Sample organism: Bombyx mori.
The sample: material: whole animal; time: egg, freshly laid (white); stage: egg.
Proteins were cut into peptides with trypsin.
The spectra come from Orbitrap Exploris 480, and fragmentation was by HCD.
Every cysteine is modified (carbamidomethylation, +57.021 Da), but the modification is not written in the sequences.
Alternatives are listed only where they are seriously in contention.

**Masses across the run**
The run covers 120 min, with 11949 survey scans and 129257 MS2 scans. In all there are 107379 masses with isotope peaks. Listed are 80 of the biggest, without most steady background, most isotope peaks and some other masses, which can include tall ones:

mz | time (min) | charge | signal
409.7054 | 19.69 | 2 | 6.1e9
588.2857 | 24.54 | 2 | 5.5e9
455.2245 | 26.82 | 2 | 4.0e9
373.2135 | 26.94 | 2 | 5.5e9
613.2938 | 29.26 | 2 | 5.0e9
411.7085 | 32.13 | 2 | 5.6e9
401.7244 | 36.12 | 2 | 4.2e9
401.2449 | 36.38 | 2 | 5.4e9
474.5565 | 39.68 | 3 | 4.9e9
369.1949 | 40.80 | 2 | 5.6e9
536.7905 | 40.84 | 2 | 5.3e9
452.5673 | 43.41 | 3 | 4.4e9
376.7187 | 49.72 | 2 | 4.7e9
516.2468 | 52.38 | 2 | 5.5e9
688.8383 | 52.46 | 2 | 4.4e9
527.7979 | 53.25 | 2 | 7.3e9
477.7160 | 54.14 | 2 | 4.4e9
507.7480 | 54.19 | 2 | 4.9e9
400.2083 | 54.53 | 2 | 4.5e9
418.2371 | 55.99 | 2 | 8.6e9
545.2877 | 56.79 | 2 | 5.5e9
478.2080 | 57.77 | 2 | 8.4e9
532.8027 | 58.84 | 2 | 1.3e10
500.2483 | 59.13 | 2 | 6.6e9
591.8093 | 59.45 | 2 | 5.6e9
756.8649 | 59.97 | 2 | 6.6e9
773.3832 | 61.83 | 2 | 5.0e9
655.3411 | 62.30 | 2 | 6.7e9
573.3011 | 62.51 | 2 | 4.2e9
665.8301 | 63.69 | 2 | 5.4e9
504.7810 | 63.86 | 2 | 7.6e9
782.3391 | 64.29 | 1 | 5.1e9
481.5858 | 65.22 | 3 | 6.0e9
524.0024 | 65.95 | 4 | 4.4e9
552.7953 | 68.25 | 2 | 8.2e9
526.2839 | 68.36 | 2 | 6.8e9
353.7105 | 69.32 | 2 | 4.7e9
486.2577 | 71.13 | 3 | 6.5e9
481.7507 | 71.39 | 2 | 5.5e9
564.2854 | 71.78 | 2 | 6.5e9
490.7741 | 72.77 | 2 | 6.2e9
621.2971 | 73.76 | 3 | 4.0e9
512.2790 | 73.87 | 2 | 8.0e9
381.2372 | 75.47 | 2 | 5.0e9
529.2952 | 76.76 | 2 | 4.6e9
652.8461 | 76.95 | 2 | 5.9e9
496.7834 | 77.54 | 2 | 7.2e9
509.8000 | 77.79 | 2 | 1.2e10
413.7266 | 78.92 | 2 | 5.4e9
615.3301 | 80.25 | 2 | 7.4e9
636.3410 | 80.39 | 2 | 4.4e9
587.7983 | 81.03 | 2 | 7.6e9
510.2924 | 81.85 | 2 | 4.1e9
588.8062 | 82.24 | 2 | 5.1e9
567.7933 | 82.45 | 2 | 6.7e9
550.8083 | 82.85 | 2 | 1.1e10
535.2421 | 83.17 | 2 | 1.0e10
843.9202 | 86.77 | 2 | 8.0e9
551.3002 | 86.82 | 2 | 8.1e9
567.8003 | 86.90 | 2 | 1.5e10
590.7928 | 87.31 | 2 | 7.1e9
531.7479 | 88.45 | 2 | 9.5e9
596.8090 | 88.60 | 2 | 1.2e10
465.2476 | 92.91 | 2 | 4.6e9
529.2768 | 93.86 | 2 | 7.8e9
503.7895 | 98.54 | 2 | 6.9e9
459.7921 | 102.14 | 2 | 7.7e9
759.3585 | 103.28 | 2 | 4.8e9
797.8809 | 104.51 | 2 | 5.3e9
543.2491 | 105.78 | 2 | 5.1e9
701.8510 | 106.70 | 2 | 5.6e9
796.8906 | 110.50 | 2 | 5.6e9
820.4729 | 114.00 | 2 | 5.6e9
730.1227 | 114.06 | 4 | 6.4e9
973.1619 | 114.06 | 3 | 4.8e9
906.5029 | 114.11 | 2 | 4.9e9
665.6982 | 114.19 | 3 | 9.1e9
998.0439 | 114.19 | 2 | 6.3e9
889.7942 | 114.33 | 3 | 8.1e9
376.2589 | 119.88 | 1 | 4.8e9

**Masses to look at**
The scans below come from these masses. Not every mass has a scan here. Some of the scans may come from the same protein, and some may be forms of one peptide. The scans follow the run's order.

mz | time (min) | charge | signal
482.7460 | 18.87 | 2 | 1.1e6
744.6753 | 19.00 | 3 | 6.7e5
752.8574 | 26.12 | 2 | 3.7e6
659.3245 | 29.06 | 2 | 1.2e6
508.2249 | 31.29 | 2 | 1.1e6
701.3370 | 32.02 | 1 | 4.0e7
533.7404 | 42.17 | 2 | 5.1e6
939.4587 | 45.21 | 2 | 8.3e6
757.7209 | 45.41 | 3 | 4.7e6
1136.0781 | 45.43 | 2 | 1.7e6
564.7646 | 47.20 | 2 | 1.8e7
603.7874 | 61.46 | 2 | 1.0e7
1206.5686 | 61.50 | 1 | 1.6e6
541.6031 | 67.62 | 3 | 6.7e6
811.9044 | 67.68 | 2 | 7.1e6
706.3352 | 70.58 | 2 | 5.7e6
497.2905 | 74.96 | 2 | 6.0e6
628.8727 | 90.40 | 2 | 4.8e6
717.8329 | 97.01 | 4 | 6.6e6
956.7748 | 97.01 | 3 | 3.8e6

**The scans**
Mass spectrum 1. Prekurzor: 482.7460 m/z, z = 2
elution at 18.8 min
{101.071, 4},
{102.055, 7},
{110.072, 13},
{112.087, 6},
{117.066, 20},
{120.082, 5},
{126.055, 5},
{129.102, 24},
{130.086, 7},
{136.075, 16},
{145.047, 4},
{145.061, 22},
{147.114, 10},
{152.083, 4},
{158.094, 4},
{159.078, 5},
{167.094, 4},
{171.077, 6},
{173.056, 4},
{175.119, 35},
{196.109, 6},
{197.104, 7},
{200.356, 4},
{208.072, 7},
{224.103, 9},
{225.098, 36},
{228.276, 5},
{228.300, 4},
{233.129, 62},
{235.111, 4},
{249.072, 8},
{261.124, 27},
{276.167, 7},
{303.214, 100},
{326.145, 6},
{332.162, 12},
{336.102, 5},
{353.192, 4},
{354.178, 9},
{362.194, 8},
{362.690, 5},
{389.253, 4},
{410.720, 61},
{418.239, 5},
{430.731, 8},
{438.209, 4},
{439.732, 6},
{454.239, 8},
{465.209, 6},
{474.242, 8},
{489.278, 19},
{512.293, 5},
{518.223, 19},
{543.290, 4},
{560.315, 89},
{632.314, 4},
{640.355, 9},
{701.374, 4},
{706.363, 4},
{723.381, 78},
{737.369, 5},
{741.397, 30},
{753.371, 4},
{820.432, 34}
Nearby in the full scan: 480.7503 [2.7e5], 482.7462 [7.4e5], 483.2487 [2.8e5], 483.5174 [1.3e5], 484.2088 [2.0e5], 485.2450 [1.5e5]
Sequence: GSPYAADKR
Conf.: 99%
Protein: Y-box protein (BYB, Q6F6B1)
Explained peaks: y1 +R (175.119); y2 +K (303.214); y3 +D (418.239); y4 +A (489.278); y5 +A (560.315); y6 +Y (723.381); y6²⁺ (362.194); y7 +P (820.432); y7²⁺ (410.720); y8²⁺ +S (454.239); b2 +GS (145.061); y1-NH3 (158.094); y5-NH3 (543.290); y6-H2O²⁺ (353.192); b3-H2O (224.103); a2 (117.066); int(PY-CO) (233.129); int(PY) (261.124); int(PYA) (332.162); int(PYAAD) (518.223); immonium R-NH3 (112.087); immonium Y (136.075)

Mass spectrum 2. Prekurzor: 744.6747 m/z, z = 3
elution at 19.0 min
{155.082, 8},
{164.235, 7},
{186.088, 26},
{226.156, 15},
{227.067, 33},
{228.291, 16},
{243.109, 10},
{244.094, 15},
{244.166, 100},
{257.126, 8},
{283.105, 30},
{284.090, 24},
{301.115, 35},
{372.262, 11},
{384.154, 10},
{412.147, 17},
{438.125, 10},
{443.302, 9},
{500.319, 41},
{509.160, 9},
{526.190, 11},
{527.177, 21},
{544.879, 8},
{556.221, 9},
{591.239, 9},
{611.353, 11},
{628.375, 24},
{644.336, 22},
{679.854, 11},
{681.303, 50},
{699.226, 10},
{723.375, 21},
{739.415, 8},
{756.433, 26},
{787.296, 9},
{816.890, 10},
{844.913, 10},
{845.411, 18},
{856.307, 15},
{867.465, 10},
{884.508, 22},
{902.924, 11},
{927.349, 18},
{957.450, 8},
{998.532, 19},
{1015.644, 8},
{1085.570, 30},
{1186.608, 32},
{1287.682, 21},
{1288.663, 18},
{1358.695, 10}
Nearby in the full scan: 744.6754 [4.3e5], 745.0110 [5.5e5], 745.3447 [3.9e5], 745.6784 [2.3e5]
Sequence: QN(deam)GQDGDASATTSNQQQGAKPK
Conf.: 98%
Protein: Y-box protein (BYB, Q6F6B1)
Explained peaks: y2 +PK (244.166); y3 +K (372.262); y4 +A (443.302); y5 +G (500.319); y6 +Q (628.375); y7 +Q (756.433); y8 +Q (884.508); y9 +N (998.532); y10 +S (1085.570); y11 +T (1186.608); y12 +T (1287.682); y12²⁺ (644.336); y13 +A (1358.695); y13²⁺ (679.854); y14²⁺ +S (723.375); y17²⁺ +GDA (844.913); b2 +QN(deam) (244.094); b3 +G (301.115); b8 (787.296); y2-H2O (226.156); y6-NH3 (611.353); y7-NH3 (739.415); y8-NH3 (867.465); y19-H2O²⁺ (957.450); b2-NH3 (227.067); b3-H2O (283.105); b3-NH3 (284.090); b4-NH3 (412.147); b5-H2O (526.190); b5-NH3 (527.177); b7-NH3 (699.226); b9-H2O (856.307); b10-H2O (927.349); int(GQ) (186.088); int(NQ) (243.109); int(QQ) (257.126); y17²⁺ M+1 (845.411)

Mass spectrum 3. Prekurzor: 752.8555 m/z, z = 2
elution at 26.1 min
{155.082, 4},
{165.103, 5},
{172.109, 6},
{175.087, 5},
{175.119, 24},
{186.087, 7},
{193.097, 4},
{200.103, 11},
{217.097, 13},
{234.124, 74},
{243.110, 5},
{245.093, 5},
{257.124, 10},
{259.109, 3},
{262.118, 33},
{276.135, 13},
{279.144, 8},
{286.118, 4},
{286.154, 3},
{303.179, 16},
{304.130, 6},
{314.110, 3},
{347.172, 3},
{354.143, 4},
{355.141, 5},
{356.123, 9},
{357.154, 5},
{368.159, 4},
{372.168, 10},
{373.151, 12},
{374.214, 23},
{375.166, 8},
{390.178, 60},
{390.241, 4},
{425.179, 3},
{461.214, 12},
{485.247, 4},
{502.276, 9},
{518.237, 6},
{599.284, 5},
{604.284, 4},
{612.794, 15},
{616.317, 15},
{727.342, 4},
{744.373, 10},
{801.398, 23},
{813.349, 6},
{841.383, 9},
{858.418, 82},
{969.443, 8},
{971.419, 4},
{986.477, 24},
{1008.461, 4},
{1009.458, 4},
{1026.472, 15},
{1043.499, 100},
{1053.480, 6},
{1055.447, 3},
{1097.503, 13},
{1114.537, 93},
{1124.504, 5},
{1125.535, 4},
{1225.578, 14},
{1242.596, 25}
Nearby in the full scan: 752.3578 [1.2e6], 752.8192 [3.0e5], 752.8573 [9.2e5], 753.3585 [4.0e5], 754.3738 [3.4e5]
Sequence: NFQAGQGGQNQAQR picked at isotope +1
Conf.: 99%
Protein: Y-box protein (BYB, Q6F6B1)
Explained peaks: y1 +R (175.119); y2 +Q (303.179); y3 +A (374.214); y4 +Q (502.276); y5 +N (616.317); y6 +Q (744.373); y7 +G (801.398); y8 +G (858.418); y9 +Q (986.477); y10 +G (1043.499); y11 +A (1114.537); y12 +Q (1242.596); b2 +NF (262.118); b3 +Q (390.178); b4 +A (461.214); b5 +G (518.237); y2-NH3 (286.154); y4-NH3 (485.247); y5-NH3 (599.284); y6-NH3 (727.342); y9-NH3 (969.443); y10-NH3 (1026.472); y11-NH3 (1097.503); y12-NH3 (1225.578); b2-NH3 (245.093); b3-H2O (372.168); b3-NH3 (373.151); a2 (234.124); int(QA-CO) (172.109); int(GQ) (186.087); int(QA) (200.103); int(QN) (243.110); int(QAG) (257.124); int(FQ) (276.135); int(FQA) (347.172); int(GGQN) (357.154)

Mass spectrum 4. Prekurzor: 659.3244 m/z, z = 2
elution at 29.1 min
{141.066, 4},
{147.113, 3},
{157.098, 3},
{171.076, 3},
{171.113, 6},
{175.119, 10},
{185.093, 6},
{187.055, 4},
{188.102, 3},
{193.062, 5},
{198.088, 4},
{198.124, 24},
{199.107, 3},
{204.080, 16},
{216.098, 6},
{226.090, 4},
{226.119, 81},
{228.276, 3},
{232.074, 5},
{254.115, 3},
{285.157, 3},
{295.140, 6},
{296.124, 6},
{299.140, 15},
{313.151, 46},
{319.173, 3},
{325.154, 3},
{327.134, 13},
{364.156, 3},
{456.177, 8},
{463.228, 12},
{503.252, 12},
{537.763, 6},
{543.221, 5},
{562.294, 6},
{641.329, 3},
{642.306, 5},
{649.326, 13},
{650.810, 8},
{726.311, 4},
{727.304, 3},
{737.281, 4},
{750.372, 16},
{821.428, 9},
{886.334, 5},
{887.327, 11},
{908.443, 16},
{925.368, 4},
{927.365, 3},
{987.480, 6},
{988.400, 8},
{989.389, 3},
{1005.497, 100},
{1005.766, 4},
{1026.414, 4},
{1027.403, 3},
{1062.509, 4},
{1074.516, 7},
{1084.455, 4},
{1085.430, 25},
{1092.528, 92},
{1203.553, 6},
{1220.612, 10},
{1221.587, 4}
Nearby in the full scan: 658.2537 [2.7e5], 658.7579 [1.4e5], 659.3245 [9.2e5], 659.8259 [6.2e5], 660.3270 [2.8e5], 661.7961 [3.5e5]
Sequence: PQSPSATSVGSGSR
Conf.: 99%
Protein: Protein transport protein Sec61 subunit beta (733070, Q2F5L5)
Explained peaks: y1 +R (175.119); y3 +GS (319.173); y5 +GS (463.228); y6 +V (562.294); y7 +S (649.326); y8 +T (750.372); y10 +SA (908.443); y11 +P (1005.497); y11²⁺ (503.252); y12 +S (1092.528); b2 +PQ (226.119); b3 +S (313.151); y11-H2O (987.480); y12-H2O (1074.516); y12-H2O²⁺ (537.763); y13-NH3 (1203.553); b3-H2O (295.140); b3-NH3 (296.124); a2 (198.124); a3 (285.157); prec-NH3²⁺ (650.810); int(VG) (157.098); int(SP) (185.093); int(QS-CO) (188.102); int(QS-H2O) (198.088); int(QS) (216.098)

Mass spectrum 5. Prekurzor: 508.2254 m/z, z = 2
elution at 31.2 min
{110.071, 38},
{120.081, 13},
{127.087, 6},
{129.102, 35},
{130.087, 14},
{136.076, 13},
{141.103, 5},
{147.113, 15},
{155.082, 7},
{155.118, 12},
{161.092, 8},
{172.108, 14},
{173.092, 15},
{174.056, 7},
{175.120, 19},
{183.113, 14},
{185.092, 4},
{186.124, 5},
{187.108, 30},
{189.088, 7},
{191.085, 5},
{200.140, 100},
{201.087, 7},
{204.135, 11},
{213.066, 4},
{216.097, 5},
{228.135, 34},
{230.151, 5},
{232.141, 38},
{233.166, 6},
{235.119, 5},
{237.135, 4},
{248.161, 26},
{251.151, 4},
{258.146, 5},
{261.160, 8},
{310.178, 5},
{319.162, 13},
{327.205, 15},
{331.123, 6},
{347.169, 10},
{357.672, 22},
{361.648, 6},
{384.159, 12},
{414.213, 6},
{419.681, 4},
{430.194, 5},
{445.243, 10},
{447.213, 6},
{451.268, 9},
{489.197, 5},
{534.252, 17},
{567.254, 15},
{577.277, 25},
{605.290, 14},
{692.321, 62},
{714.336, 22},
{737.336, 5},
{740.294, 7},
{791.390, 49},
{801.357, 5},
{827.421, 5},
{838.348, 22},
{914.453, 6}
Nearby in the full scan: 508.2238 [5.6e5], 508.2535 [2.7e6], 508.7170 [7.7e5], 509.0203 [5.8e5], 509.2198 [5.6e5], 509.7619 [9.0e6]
Sequence: unknown

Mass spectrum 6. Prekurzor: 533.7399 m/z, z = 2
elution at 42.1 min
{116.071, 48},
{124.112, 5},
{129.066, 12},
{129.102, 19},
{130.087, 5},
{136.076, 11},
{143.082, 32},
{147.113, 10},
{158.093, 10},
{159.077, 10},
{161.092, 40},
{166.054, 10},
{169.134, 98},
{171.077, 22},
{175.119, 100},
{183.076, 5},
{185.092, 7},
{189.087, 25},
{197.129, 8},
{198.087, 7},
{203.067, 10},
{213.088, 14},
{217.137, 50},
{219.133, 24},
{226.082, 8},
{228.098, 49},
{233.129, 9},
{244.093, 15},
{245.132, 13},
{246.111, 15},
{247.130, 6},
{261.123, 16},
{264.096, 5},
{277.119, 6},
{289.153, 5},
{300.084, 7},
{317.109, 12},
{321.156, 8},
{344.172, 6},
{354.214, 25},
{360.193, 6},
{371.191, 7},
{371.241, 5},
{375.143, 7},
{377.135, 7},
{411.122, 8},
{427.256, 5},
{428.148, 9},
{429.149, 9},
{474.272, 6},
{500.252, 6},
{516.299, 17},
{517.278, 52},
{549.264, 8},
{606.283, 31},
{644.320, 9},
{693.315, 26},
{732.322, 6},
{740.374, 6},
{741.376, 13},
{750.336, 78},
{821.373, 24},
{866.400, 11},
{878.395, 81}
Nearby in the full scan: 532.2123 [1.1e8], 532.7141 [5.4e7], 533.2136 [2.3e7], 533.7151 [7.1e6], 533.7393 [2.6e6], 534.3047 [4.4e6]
Sequence: STGAGSGGMWR
Conf.: 99%
Protein: Protein transport protein Sec61 subunit beta (733070, Q2F5L5)
Explained peaks: y1 +R (175.119); y4 +GMW (549.264); y5 +G (606.283); y6 +S (693.315); y7 +G (750.336); y8 +A (821.373); y9 +G (878.395); b2 +ST (189.087); b3 +G (246.111); y1-NH3 (158.093); y2-NH3 (344.172); y7-H2O (732.322); b2-H2O (171.077); b3-H2O (228.098); a2 (161.092); int(GA) (129.066); int(TG) (159.077)

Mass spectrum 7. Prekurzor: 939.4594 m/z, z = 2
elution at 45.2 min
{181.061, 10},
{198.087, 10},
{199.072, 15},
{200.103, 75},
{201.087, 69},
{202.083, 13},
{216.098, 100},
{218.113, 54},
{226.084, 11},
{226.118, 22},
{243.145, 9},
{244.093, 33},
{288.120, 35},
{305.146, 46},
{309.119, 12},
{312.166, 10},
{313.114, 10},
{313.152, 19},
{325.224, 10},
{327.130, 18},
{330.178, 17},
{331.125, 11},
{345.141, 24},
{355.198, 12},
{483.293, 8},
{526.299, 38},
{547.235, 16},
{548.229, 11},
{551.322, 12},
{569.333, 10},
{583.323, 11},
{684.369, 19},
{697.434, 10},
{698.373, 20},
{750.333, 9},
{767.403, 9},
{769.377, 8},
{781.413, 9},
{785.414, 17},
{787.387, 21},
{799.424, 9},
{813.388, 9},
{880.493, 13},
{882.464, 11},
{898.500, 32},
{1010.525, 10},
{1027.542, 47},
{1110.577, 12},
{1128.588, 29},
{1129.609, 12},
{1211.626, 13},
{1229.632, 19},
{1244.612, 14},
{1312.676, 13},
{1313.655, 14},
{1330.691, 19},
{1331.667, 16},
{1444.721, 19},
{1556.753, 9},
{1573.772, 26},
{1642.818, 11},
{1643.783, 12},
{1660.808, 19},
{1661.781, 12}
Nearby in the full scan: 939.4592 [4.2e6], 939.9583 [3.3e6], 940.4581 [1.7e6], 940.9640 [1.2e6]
Sequence: SNKPVGTTIETTTNESQA
Conf.: 99%
Protein: Y-box protein (BYB, Q6F6B1)
Explained peaks: y2 +QA (218.113); y3 +S (305.146); y5 +NE (548.229); y7 +TT (750.333); b2 +SN (202.083); b3 +K (330.178); b5 +PV (526.299); b6 +G (583.323); b7 +T (684.369); b8 +T (785.414); b9 +I (898.500); b10 +E (1027.542); b11 +T (1128.588); b12 +T (1229.632); b13 +T (1330.691); b14 +N (1444.721); b15 +E (1573.772); b15²⁺ (787.387); b16 +S (1660.808); y2-H2O (200.103); y2-NH3 (201.087); y3-NH3 (288.120); b3-H2O (312.166); b3-NH3 (313.152); b8-H2O (767.403); b9-H2O (880.493); b10-NH3 (1010.525); b11-H2O (1110.577); b12-H2O (1211.626); b13-H2O (1312.676); b13-NH3 (1313.655); b15-NH3 (1556.753); b16-H2O (1642.818); b16-NH3 (1643.783); int(TN-H2O) (198.087); int(TN) (216.098); int(NE-H2O) (226.084); int(NK) (243.145); int(NE) (244.093); int(NES-H2O) (313.114); int(KPV) (325.224); int(TNE-H2O) (327.130); int(NES) (331.125); int(TNE) (345.141); int(PVGT) (355.198); int(PVGTTI) (569.333)

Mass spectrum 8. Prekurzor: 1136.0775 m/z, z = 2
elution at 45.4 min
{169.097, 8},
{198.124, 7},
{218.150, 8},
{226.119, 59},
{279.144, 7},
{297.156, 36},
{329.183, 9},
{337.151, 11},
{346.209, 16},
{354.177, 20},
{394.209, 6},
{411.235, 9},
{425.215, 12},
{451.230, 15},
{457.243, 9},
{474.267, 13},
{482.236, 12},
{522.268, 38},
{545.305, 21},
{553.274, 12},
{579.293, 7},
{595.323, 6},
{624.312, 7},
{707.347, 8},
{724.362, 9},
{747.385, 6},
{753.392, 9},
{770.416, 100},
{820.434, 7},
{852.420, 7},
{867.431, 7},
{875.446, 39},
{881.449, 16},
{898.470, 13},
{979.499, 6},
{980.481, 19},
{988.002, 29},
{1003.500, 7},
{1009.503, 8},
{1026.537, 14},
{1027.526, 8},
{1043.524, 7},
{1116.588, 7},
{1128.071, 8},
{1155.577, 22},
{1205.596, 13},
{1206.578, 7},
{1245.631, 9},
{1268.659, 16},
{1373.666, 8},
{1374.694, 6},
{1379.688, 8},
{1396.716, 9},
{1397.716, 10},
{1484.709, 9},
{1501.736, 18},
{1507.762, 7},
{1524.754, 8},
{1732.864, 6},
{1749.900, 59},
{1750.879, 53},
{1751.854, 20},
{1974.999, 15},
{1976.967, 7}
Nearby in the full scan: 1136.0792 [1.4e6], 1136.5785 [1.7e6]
Sequence: APQPQPQQQLEQQPQAQQAK
Conf.: 99%
Protein: Y-box protein (BYB, Q6F6B1)
Explained peaks: y2 +AK (218.150); y3 +Q (346.209); y4 +Q (474.267); y5 +A (545.305); y7 +PQ (770.416); y8 +Q (898.470); y9 +Q (1026.537); y10 +E (1155.577); y11 +L (1268.659); y12 +Q (1396.716); y15 +PQQ (1749.900); y17 +PQ (1974.999); y17²⁺ (988.002); b2 +AP (169.097); b3 +Q (297.156); b4 +P (394.209); b5 +Q (522.268); b7 +PQ (747.385); b8 +Q (875.446); b9 +Q (1003.500); b10 +L (1116.588); b11 +E (1245.631); b12 +Q (1373.666); b13 +Q (1501.736); y3-NH3 (329.183); y4-NH3 (457.243); y7-NH3 (753.392); y8-NH3 (881.449); y9-NH3 (1009.503); y12-NH3 (1379.688); y13-NH3 (1507.762); y15-NH3 (1732.864); y17-NH3²⁺ (979.499); y18-NH3²⁺ (1043.524); b3-H2O (279.144); b13-NH3 (1484.709); int(PQ-CO) (198.124); int(PQ) (226.119); int(QPQ) (354.177); int(QPQA) (425.215); int(PQPQ) (451.230); int(QPQQ) (482.236); int(PQAQQ) (553.274); int(PQPQQ) (579.293); int(PQQQL) (595.323); int(PQAQQA) (624.312); int(PQPQQQ) (707.347); int(PQQQLE) (724.362); y12 M+1 (1397.716)

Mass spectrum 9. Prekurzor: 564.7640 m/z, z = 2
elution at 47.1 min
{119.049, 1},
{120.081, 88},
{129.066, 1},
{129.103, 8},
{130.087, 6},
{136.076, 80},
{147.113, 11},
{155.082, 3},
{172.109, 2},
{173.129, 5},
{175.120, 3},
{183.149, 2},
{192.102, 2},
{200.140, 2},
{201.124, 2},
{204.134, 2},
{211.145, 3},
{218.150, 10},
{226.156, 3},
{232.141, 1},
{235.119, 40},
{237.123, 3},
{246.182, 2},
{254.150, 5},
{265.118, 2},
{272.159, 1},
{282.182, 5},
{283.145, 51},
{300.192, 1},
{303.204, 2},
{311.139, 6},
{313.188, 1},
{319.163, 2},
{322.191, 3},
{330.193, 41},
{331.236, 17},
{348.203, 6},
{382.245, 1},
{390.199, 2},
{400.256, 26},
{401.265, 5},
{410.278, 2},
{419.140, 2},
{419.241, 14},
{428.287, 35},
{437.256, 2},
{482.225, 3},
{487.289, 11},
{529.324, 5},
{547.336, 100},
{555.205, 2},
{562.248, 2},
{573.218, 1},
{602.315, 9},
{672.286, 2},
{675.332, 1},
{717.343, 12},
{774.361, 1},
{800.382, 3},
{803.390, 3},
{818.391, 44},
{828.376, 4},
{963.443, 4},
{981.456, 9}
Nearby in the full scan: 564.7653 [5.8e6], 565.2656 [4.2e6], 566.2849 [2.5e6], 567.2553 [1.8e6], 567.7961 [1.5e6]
Sequence: FYTDDSPGVK
Conf.: 99%
Protein: Protein transport protein Sec61 subunit beta (733070, Q2F5L5)
Explained peaks: y1 +K (147.113); y2 +V (246.182); y3 +G (303.204); y4 +P (400.256); y5 +S (487.289); y6 +D (602.315); y7 +D (717.343); y8 +T (818.391); y9 +Y (981.456); b2 +FY (311.139); y1-H2O (129.103); y1-NH3 (130.087); y4-H2O (382.245); y8-H2O (800.382); y9-H2O (963.443); y9-H2O²⁺ (482.225); a2 (283.145); int(PG) (155.082); int(YT-CO) (237.123); int(PGV) (254.150); int(YT) (265.118); int(TDDS) (419.140); immonium F (120.081); immonium Y (136.076)

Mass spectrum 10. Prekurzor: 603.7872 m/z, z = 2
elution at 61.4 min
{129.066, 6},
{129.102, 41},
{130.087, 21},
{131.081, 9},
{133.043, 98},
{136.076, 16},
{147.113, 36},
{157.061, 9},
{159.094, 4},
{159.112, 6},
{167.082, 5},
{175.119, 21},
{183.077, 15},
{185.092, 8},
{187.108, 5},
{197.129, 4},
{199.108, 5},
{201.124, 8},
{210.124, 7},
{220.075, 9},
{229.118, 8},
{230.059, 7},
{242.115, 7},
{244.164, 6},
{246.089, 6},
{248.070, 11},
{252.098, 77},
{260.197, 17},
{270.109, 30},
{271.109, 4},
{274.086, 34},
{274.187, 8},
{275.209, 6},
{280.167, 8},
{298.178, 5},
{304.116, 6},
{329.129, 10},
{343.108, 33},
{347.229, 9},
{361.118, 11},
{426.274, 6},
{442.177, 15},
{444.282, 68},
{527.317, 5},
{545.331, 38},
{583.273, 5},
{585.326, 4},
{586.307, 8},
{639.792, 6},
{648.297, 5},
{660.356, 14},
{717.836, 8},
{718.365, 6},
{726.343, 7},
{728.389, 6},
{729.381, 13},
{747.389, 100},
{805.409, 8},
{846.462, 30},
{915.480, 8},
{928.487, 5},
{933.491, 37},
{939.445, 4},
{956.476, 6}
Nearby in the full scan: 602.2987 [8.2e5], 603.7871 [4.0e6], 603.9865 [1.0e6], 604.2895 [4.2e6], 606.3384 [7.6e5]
Sequence: (ac)-ACSVSDTPSLK
Conf.: 99%
Protein: Thymosin isoform 1 (733028, Q1HPK5)
Explained peaks: y1 +K (147.113); y2 +L (260.197); y3 +S (347.229); y4 +P (444.282); y5 +T (545.331); y6 +D (660.356); y7 +S (747.389); y8 +V (846.462); y9 +S (933.491); b2 +(ac)-AC (274.086); b3 +S (361.118); y1-H2O (129.102); y1-NH3 (130.087); y4-H2O (426.274); y5-H2O (527.317); y7-H2O (729.381); y9-H2O (915.480); b3-H2O (343.108); b4-H2O (442.177); a2 (246.089); int(SV-CO) (159.112); int(PS-H2O) (167.082); int(PS) (185.092); int(SV) (187.108); int(TP) (199.108); int(SL) (201.124); int(CS-CO) (220.075); int(CS-H2O) (230.059); int(CS) (248.070); int(PSL-H2O) (280.167); int(PSL) (298.178); int(SDT) (304.116); immonium C(cam) (133.043)

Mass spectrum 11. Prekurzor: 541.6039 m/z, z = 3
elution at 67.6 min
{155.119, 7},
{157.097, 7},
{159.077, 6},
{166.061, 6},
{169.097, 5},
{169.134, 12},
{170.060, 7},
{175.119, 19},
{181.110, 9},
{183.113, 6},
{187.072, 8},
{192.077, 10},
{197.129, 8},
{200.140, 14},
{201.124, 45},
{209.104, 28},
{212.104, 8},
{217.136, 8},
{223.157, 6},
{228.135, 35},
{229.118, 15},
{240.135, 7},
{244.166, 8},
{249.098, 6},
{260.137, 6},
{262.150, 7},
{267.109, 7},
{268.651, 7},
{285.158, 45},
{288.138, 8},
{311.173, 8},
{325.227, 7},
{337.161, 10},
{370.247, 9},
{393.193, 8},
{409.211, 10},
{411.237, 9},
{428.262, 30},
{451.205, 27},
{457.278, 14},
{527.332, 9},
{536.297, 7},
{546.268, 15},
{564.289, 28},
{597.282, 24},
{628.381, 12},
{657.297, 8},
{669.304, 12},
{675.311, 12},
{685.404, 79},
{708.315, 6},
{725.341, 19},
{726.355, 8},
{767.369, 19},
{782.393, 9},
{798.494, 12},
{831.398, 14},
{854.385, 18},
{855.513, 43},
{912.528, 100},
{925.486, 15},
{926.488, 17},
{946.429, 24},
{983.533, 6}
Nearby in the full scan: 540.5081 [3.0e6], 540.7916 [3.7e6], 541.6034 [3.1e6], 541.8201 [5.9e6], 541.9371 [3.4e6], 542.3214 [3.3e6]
Sequence: AHQNLLDGVEHFDK
Conf.: 99%
Protein: Thymosin isoform 1 (733028, Q1HPK5)
Explained peaks: y3 +FDK (409.211); y4 +H (546.268); y5 +E (675.311); y7 +GV (831.398); y8 +D (946.429); b2 +AH (209.104); b3 +Q (337.161); b4 +N (451.205); b5 +L (564.289); y5-H2O (657.297); y13-H2O²⁺ (767.369); a2 (181.110); a5 (536.297)

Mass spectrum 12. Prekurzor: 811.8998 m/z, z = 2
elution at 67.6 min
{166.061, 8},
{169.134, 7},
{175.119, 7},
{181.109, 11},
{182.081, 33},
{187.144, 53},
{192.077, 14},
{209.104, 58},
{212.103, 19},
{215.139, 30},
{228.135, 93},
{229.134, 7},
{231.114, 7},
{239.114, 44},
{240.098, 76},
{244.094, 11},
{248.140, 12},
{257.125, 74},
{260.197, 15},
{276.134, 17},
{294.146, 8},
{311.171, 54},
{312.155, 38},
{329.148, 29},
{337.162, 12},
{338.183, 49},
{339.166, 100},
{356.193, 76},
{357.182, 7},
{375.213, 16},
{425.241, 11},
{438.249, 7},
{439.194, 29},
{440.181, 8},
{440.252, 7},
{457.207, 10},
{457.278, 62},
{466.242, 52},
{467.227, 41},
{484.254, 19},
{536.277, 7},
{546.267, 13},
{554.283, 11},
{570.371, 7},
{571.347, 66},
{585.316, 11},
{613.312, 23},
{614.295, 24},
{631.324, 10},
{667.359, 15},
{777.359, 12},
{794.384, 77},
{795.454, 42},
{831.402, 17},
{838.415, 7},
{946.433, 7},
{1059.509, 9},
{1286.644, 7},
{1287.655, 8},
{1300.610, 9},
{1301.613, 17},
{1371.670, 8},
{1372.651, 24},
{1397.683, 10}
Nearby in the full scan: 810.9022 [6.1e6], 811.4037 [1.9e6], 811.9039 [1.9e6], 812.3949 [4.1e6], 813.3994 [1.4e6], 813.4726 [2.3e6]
Same neutral mass as scan 11, in a different charge state and at about the same time. Recurring here: that scan's b2, b3, y4, y7 and y8.
Sequence: AHQNLLDGVEHFDK
Conf.: 90%
Protein: Thymosin isoform 1 (733028, Q1HPK5)
Explained peaks: y4 (546.267); y7 +GVE (831.402); y8 +D (946.433); y9 +L (1059.509); y11 +NL (1286.644); b2 +AH (209.104); b3 +Q (337.162); y12-NH3 (1397.683); a2 (181.109); y11 M+1 (1287.655)

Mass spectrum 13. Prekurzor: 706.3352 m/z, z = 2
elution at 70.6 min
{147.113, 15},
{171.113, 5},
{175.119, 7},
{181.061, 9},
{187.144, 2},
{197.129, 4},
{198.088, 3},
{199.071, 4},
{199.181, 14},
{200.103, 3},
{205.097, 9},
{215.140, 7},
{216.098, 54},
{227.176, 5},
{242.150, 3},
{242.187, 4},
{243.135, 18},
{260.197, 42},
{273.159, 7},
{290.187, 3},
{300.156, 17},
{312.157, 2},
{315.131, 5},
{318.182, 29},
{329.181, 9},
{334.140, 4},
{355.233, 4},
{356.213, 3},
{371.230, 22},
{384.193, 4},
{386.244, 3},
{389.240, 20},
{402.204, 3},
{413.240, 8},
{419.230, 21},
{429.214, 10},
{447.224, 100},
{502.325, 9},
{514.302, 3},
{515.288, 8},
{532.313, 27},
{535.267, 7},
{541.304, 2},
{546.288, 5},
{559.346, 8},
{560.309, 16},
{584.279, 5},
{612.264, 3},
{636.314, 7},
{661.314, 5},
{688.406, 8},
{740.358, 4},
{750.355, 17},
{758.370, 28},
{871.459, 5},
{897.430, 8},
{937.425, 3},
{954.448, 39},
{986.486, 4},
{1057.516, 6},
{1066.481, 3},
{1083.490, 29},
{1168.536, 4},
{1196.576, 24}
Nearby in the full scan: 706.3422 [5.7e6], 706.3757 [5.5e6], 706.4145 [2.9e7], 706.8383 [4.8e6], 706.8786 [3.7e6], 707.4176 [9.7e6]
Sequence: SQLEGFNTSCLR
Conf.: 99%
Protein: Thymosin isoform 1 (733028, Q1HPK5)
Explained peaks: y1 +R (175.119); y4 +SCL (535.267); y5 +T (636.314); y6 +N (750.355); y7 +F (897.430); y8 +G (954.448); y9 +E (1083.490); y10 +L (1196.576); b2 +SQ (216.098); b3 +L (329.181); y8-NH3 (937.425); b2-H2O (198.088); b2-NH3 (199.071); b3-NH3 (312.157); int(LEG) (300.156); int(EGF) (334.140); int(LEGF) (447.224)

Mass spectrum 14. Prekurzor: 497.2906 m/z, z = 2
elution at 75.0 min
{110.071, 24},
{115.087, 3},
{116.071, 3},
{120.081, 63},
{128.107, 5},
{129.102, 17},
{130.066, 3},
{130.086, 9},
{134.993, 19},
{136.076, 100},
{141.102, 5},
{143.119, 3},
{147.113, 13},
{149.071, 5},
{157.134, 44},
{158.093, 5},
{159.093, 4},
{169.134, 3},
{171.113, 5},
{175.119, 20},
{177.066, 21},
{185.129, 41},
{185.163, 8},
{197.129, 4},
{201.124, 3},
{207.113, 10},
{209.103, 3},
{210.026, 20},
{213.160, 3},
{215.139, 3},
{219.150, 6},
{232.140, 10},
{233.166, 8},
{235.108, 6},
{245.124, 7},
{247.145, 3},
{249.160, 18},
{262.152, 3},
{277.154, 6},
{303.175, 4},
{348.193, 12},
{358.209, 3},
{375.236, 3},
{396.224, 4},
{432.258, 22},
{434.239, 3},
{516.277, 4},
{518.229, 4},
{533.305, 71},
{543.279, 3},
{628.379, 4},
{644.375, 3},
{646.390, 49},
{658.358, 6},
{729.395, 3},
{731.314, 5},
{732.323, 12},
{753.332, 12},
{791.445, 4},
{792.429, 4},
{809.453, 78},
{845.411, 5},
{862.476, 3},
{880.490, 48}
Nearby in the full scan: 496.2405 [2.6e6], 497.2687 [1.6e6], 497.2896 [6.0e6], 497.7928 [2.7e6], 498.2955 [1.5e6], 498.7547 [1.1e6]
Sequence: IAYLTGLSR
Conf.: 99%
Protein: CWF19-like protein 1 (A0A8R1WM69)
Explained peaks: y1 +R (175.119); y2 +S (262.152); y3 +L (375.236); y4 +G (432.258); y5 +T (533.305); y6 +L (646.390); y7 +Y (809.453); y8 +A (880.490); b2 +IA (185.129); b3 +Y (348.193); y1-NH3 (158.093); y2-NH3 (245.124); y3-NH3 (358.209); y5-NH3 (516.277); y6-H2O (628.379); y7-H2O (791.445); y7-NH3 (792.429); y7-H2O²⁺ (396.224); y8-H2O (862.476); a2 (157.134); int(GL-CO) (143.119); int(GL) (171.113); int(LT-H2O) (197.129); int(LS) (201.124); int(AY-CO) (207.113); int(LT) (215.139); int(AY) (235.108); int(YL-CO) (249.160); int(YL) (277.154); immonium Y (136.076)

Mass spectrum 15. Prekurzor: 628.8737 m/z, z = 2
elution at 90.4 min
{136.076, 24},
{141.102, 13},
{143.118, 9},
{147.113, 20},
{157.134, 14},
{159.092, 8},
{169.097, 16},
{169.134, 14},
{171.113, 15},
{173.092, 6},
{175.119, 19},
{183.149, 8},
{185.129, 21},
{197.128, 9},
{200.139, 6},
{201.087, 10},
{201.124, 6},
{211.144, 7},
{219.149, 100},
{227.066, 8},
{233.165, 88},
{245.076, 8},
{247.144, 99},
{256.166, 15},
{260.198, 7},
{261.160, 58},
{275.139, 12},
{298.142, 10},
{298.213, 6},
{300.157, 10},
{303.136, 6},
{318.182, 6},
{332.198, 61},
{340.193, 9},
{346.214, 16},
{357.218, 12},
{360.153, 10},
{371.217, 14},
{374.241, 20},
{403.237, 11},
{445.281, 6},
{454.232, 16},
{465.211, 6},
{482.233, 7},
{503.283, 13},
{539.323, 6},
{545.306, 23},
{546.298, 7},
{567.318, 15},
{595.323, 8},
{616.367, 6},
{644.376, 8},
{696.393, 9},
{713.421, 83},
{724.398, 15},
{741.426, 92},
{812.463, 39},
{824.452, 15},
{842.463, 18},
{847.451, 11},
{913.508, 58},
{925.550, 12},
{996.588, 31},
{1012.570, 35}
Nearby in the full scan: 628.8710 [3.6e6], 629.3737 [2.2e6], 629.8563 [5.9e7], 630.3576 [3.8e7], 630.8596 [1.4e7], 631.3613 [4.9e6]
Sequence: FIALAPVGNNLK
Conf.: 99%
Protein: CWF19-like protein 1 (A0A8R1WM69)
Explained peaks: y1 +K (147.113); y2 +L (260.198); y3 +N (374.241); y5 +GN (545.306); y6 +V (644.376); y7 +P (741.426); y7²⁺ (371.217); y8 +A (812.463); y9 +L (925.550); y10 +A (996.588); b2 +FI (261.160); b3 +A (332.198); b4 +L (445.281); y3-NH3 (357.218); y7-NH3 (724.398); a2 (233.165); int(ALA) (256.166); int(IAL) (298.213); int(PVGNN) (482.233); int(PVGNNL) (595.323)
Probable second peptide in the scan: VFVAEPLENLK [z=2] - b2 (247.144); b3 (346.214); y4 (503.283); y5 (616.367); y6 (713.421); y7 (842.463); y9 (1012.570)

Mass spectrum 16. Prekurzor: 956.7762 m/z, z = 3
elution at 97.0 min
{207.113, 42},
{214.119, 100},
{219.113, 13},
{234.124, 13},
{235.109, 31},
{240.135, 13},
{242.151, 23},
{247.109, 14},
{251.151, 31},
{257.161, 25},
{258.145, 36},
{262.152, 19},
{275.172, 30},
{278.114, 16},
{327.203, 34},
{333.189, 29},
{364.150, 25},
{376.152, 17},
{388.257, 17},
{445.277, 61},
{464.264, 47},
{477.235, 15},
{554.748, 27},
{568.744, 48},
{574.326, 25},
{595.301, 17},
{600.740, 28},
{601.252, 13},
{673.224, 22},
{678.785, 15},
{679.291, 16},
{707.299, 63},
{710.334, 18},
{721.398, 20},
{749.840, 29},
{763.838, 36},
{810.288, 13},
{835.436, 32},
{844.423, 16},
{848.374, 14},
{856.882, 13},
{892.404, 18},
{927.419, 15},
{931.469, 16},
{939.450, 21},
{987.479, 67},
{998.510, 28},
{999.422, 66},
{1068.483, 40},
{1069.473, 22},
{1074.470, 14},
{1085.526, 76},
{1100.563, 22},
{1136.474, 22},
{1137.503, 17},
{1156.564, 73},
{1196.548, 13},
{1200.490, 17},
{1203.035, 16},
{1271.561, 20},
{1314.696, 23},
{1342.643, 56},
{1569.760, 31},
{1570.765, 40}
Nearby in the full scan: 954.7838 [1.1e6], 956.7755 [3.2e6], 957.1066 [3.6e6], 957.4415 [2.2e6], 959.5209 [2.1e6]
Sequence: NVLHMDSSDHYGGLWASYNFEGLQK
Conf.: 99%
Protein: Rab proteins geranylgeranyltransferase component A (101740100, A0A8R1WKF3)
Explained peaks: y2 +QK (275.172); y3 +L (388.257); y4 +G (445.277); y5 +E (574.326); y6 +F (721.398); y7 +N (835.436); y8 +Y (998.510); y9 +S (1085.526); y10 +A (1156.564); y11 +W (1342.643); y14 +GGL (1569.760); y20²⁺ (1137.503); y21²⁺ +M (1203.035); y22²⁺ +H (1271.561); b2 +NV (214.119); b3 +L (327.203); b4 +H (464.264); b5 +M (595.301); b6 +D (710.334); b9 +SSD (999.422); b10 +H (1136.474); b10²⁺ (568.744); b12²⁺ +YG (678.785); b13²⁺ +G (707.299); b14²⁺ +L (763.838); b15²⁺ +W (856.882); b16²⁺ +A (892.404); b19²⁺ +SYN (1074.470); y2-H2O (257.161); y2-NH3 (258.145); y9-NH3 (1068.483); b15-NH3²⁺ (848.374); int(LQ) (242.151); int(LH) (251.151); int(YN) (278.114); b12²⁺ M+1 (679.291); y14 M+1 (1570.765)

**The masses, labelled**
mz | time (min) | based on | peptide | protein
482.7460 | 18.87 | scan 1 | GSPYAADKR | BYB
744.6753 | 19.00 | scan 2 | QN(deam)GQDGDASATTSNQQQGAKPK | BYB
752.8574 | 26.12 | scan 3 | NFQAGQGGQNQAQR picked at isotope +1 | BYB
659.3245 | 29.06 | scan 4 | PQSPSATSVGSGSR | Protein transport protein Sec61 subunit beta (Q2F5L5)
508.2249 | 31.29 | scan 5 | unassigned | -
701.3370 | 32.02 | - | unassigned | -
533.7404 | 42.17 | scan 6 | STGAGSGGMWR | Protein transport protein Sec61 subunit beta (Q2F5L5)
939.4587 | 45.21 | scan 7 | SNKPVGTTIETTTNESQA | BYB
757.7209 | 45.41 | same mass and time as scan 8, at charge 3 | APQPQPQQQLEQQPQAQQAK | BYB
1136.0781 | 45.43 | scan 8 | APQPQPQQQLEQQPQAQQAK | BYB
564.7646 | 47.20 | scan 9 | FYTDDSPGVK | Protein transport protein Sec61 subunit beta (Q2F5L5)
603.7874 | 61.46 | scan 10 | (ac)-ACSVSDTPSLK | Thymosin isoform 1 (Q1HPK5)
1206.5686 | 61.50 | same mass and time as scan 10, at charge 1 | (ac)-ACSVSDTPSLK | Thymosin isoform 1 (Q1HPK5)
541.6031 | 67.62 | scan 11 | AHQNLLDGVEHFDK | Thymosin isoform 1 (Q1HPK5)
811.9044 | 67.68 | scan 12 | AHQNLLDGVEHFDK | Thymosin isoform 1 (Q1HPK5)
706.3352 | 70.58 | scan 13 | SQLEGFNTSCLR | Thymosin isoform 1 (Q1HPK5)
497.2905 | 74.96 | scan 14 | IAYLTGLSR | CWF19-like protein 1 (A0A8R1WM69)
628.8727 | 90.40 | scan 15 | FIALAPVGNNLK | CWF19-like protein 1 (A0A8R1WM69)
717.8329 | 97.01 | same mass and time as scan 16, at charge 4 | NVLHMDSSDHYGGLWASYNFEGLQK | Rab proteins geranylgeranyltransferase component A (A0A8R1WKF3)
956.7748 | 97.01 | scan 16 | NVLHMDSSDHYGGLWASYNFEGLQK | Rab proteins geranylgeranyltransferase component A (A0A8R1WKF3)

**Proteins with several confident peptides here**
- Scans 1, 2, 3, 7 and 8: 5 peptides of Y-box protein (BYB, Q6F6B1). These scans cover residues 7-26, 114-122 and 206-259 of its 259 residues.
- Scans 4, 6 and 9: 3 peptides of Protein transport protein Sec61 subunit beta (733070, Q2F5L5). These scans cover residues 2-15 and 48-68 of its 97 residues.
- Scans 10, 11, 12 and 13: 3 peptides of Thymosin isoform 1 (733028, Q1HPK5). These scans cover residues 2-12, 23-34 and 93-106 of its 170 residues.
- Scans 14 and 15: 2 peptides of CWF19-like protein 1 (A0A8R1WM69). These scans cover residues 106-114 and 221-232 of its 532 residues.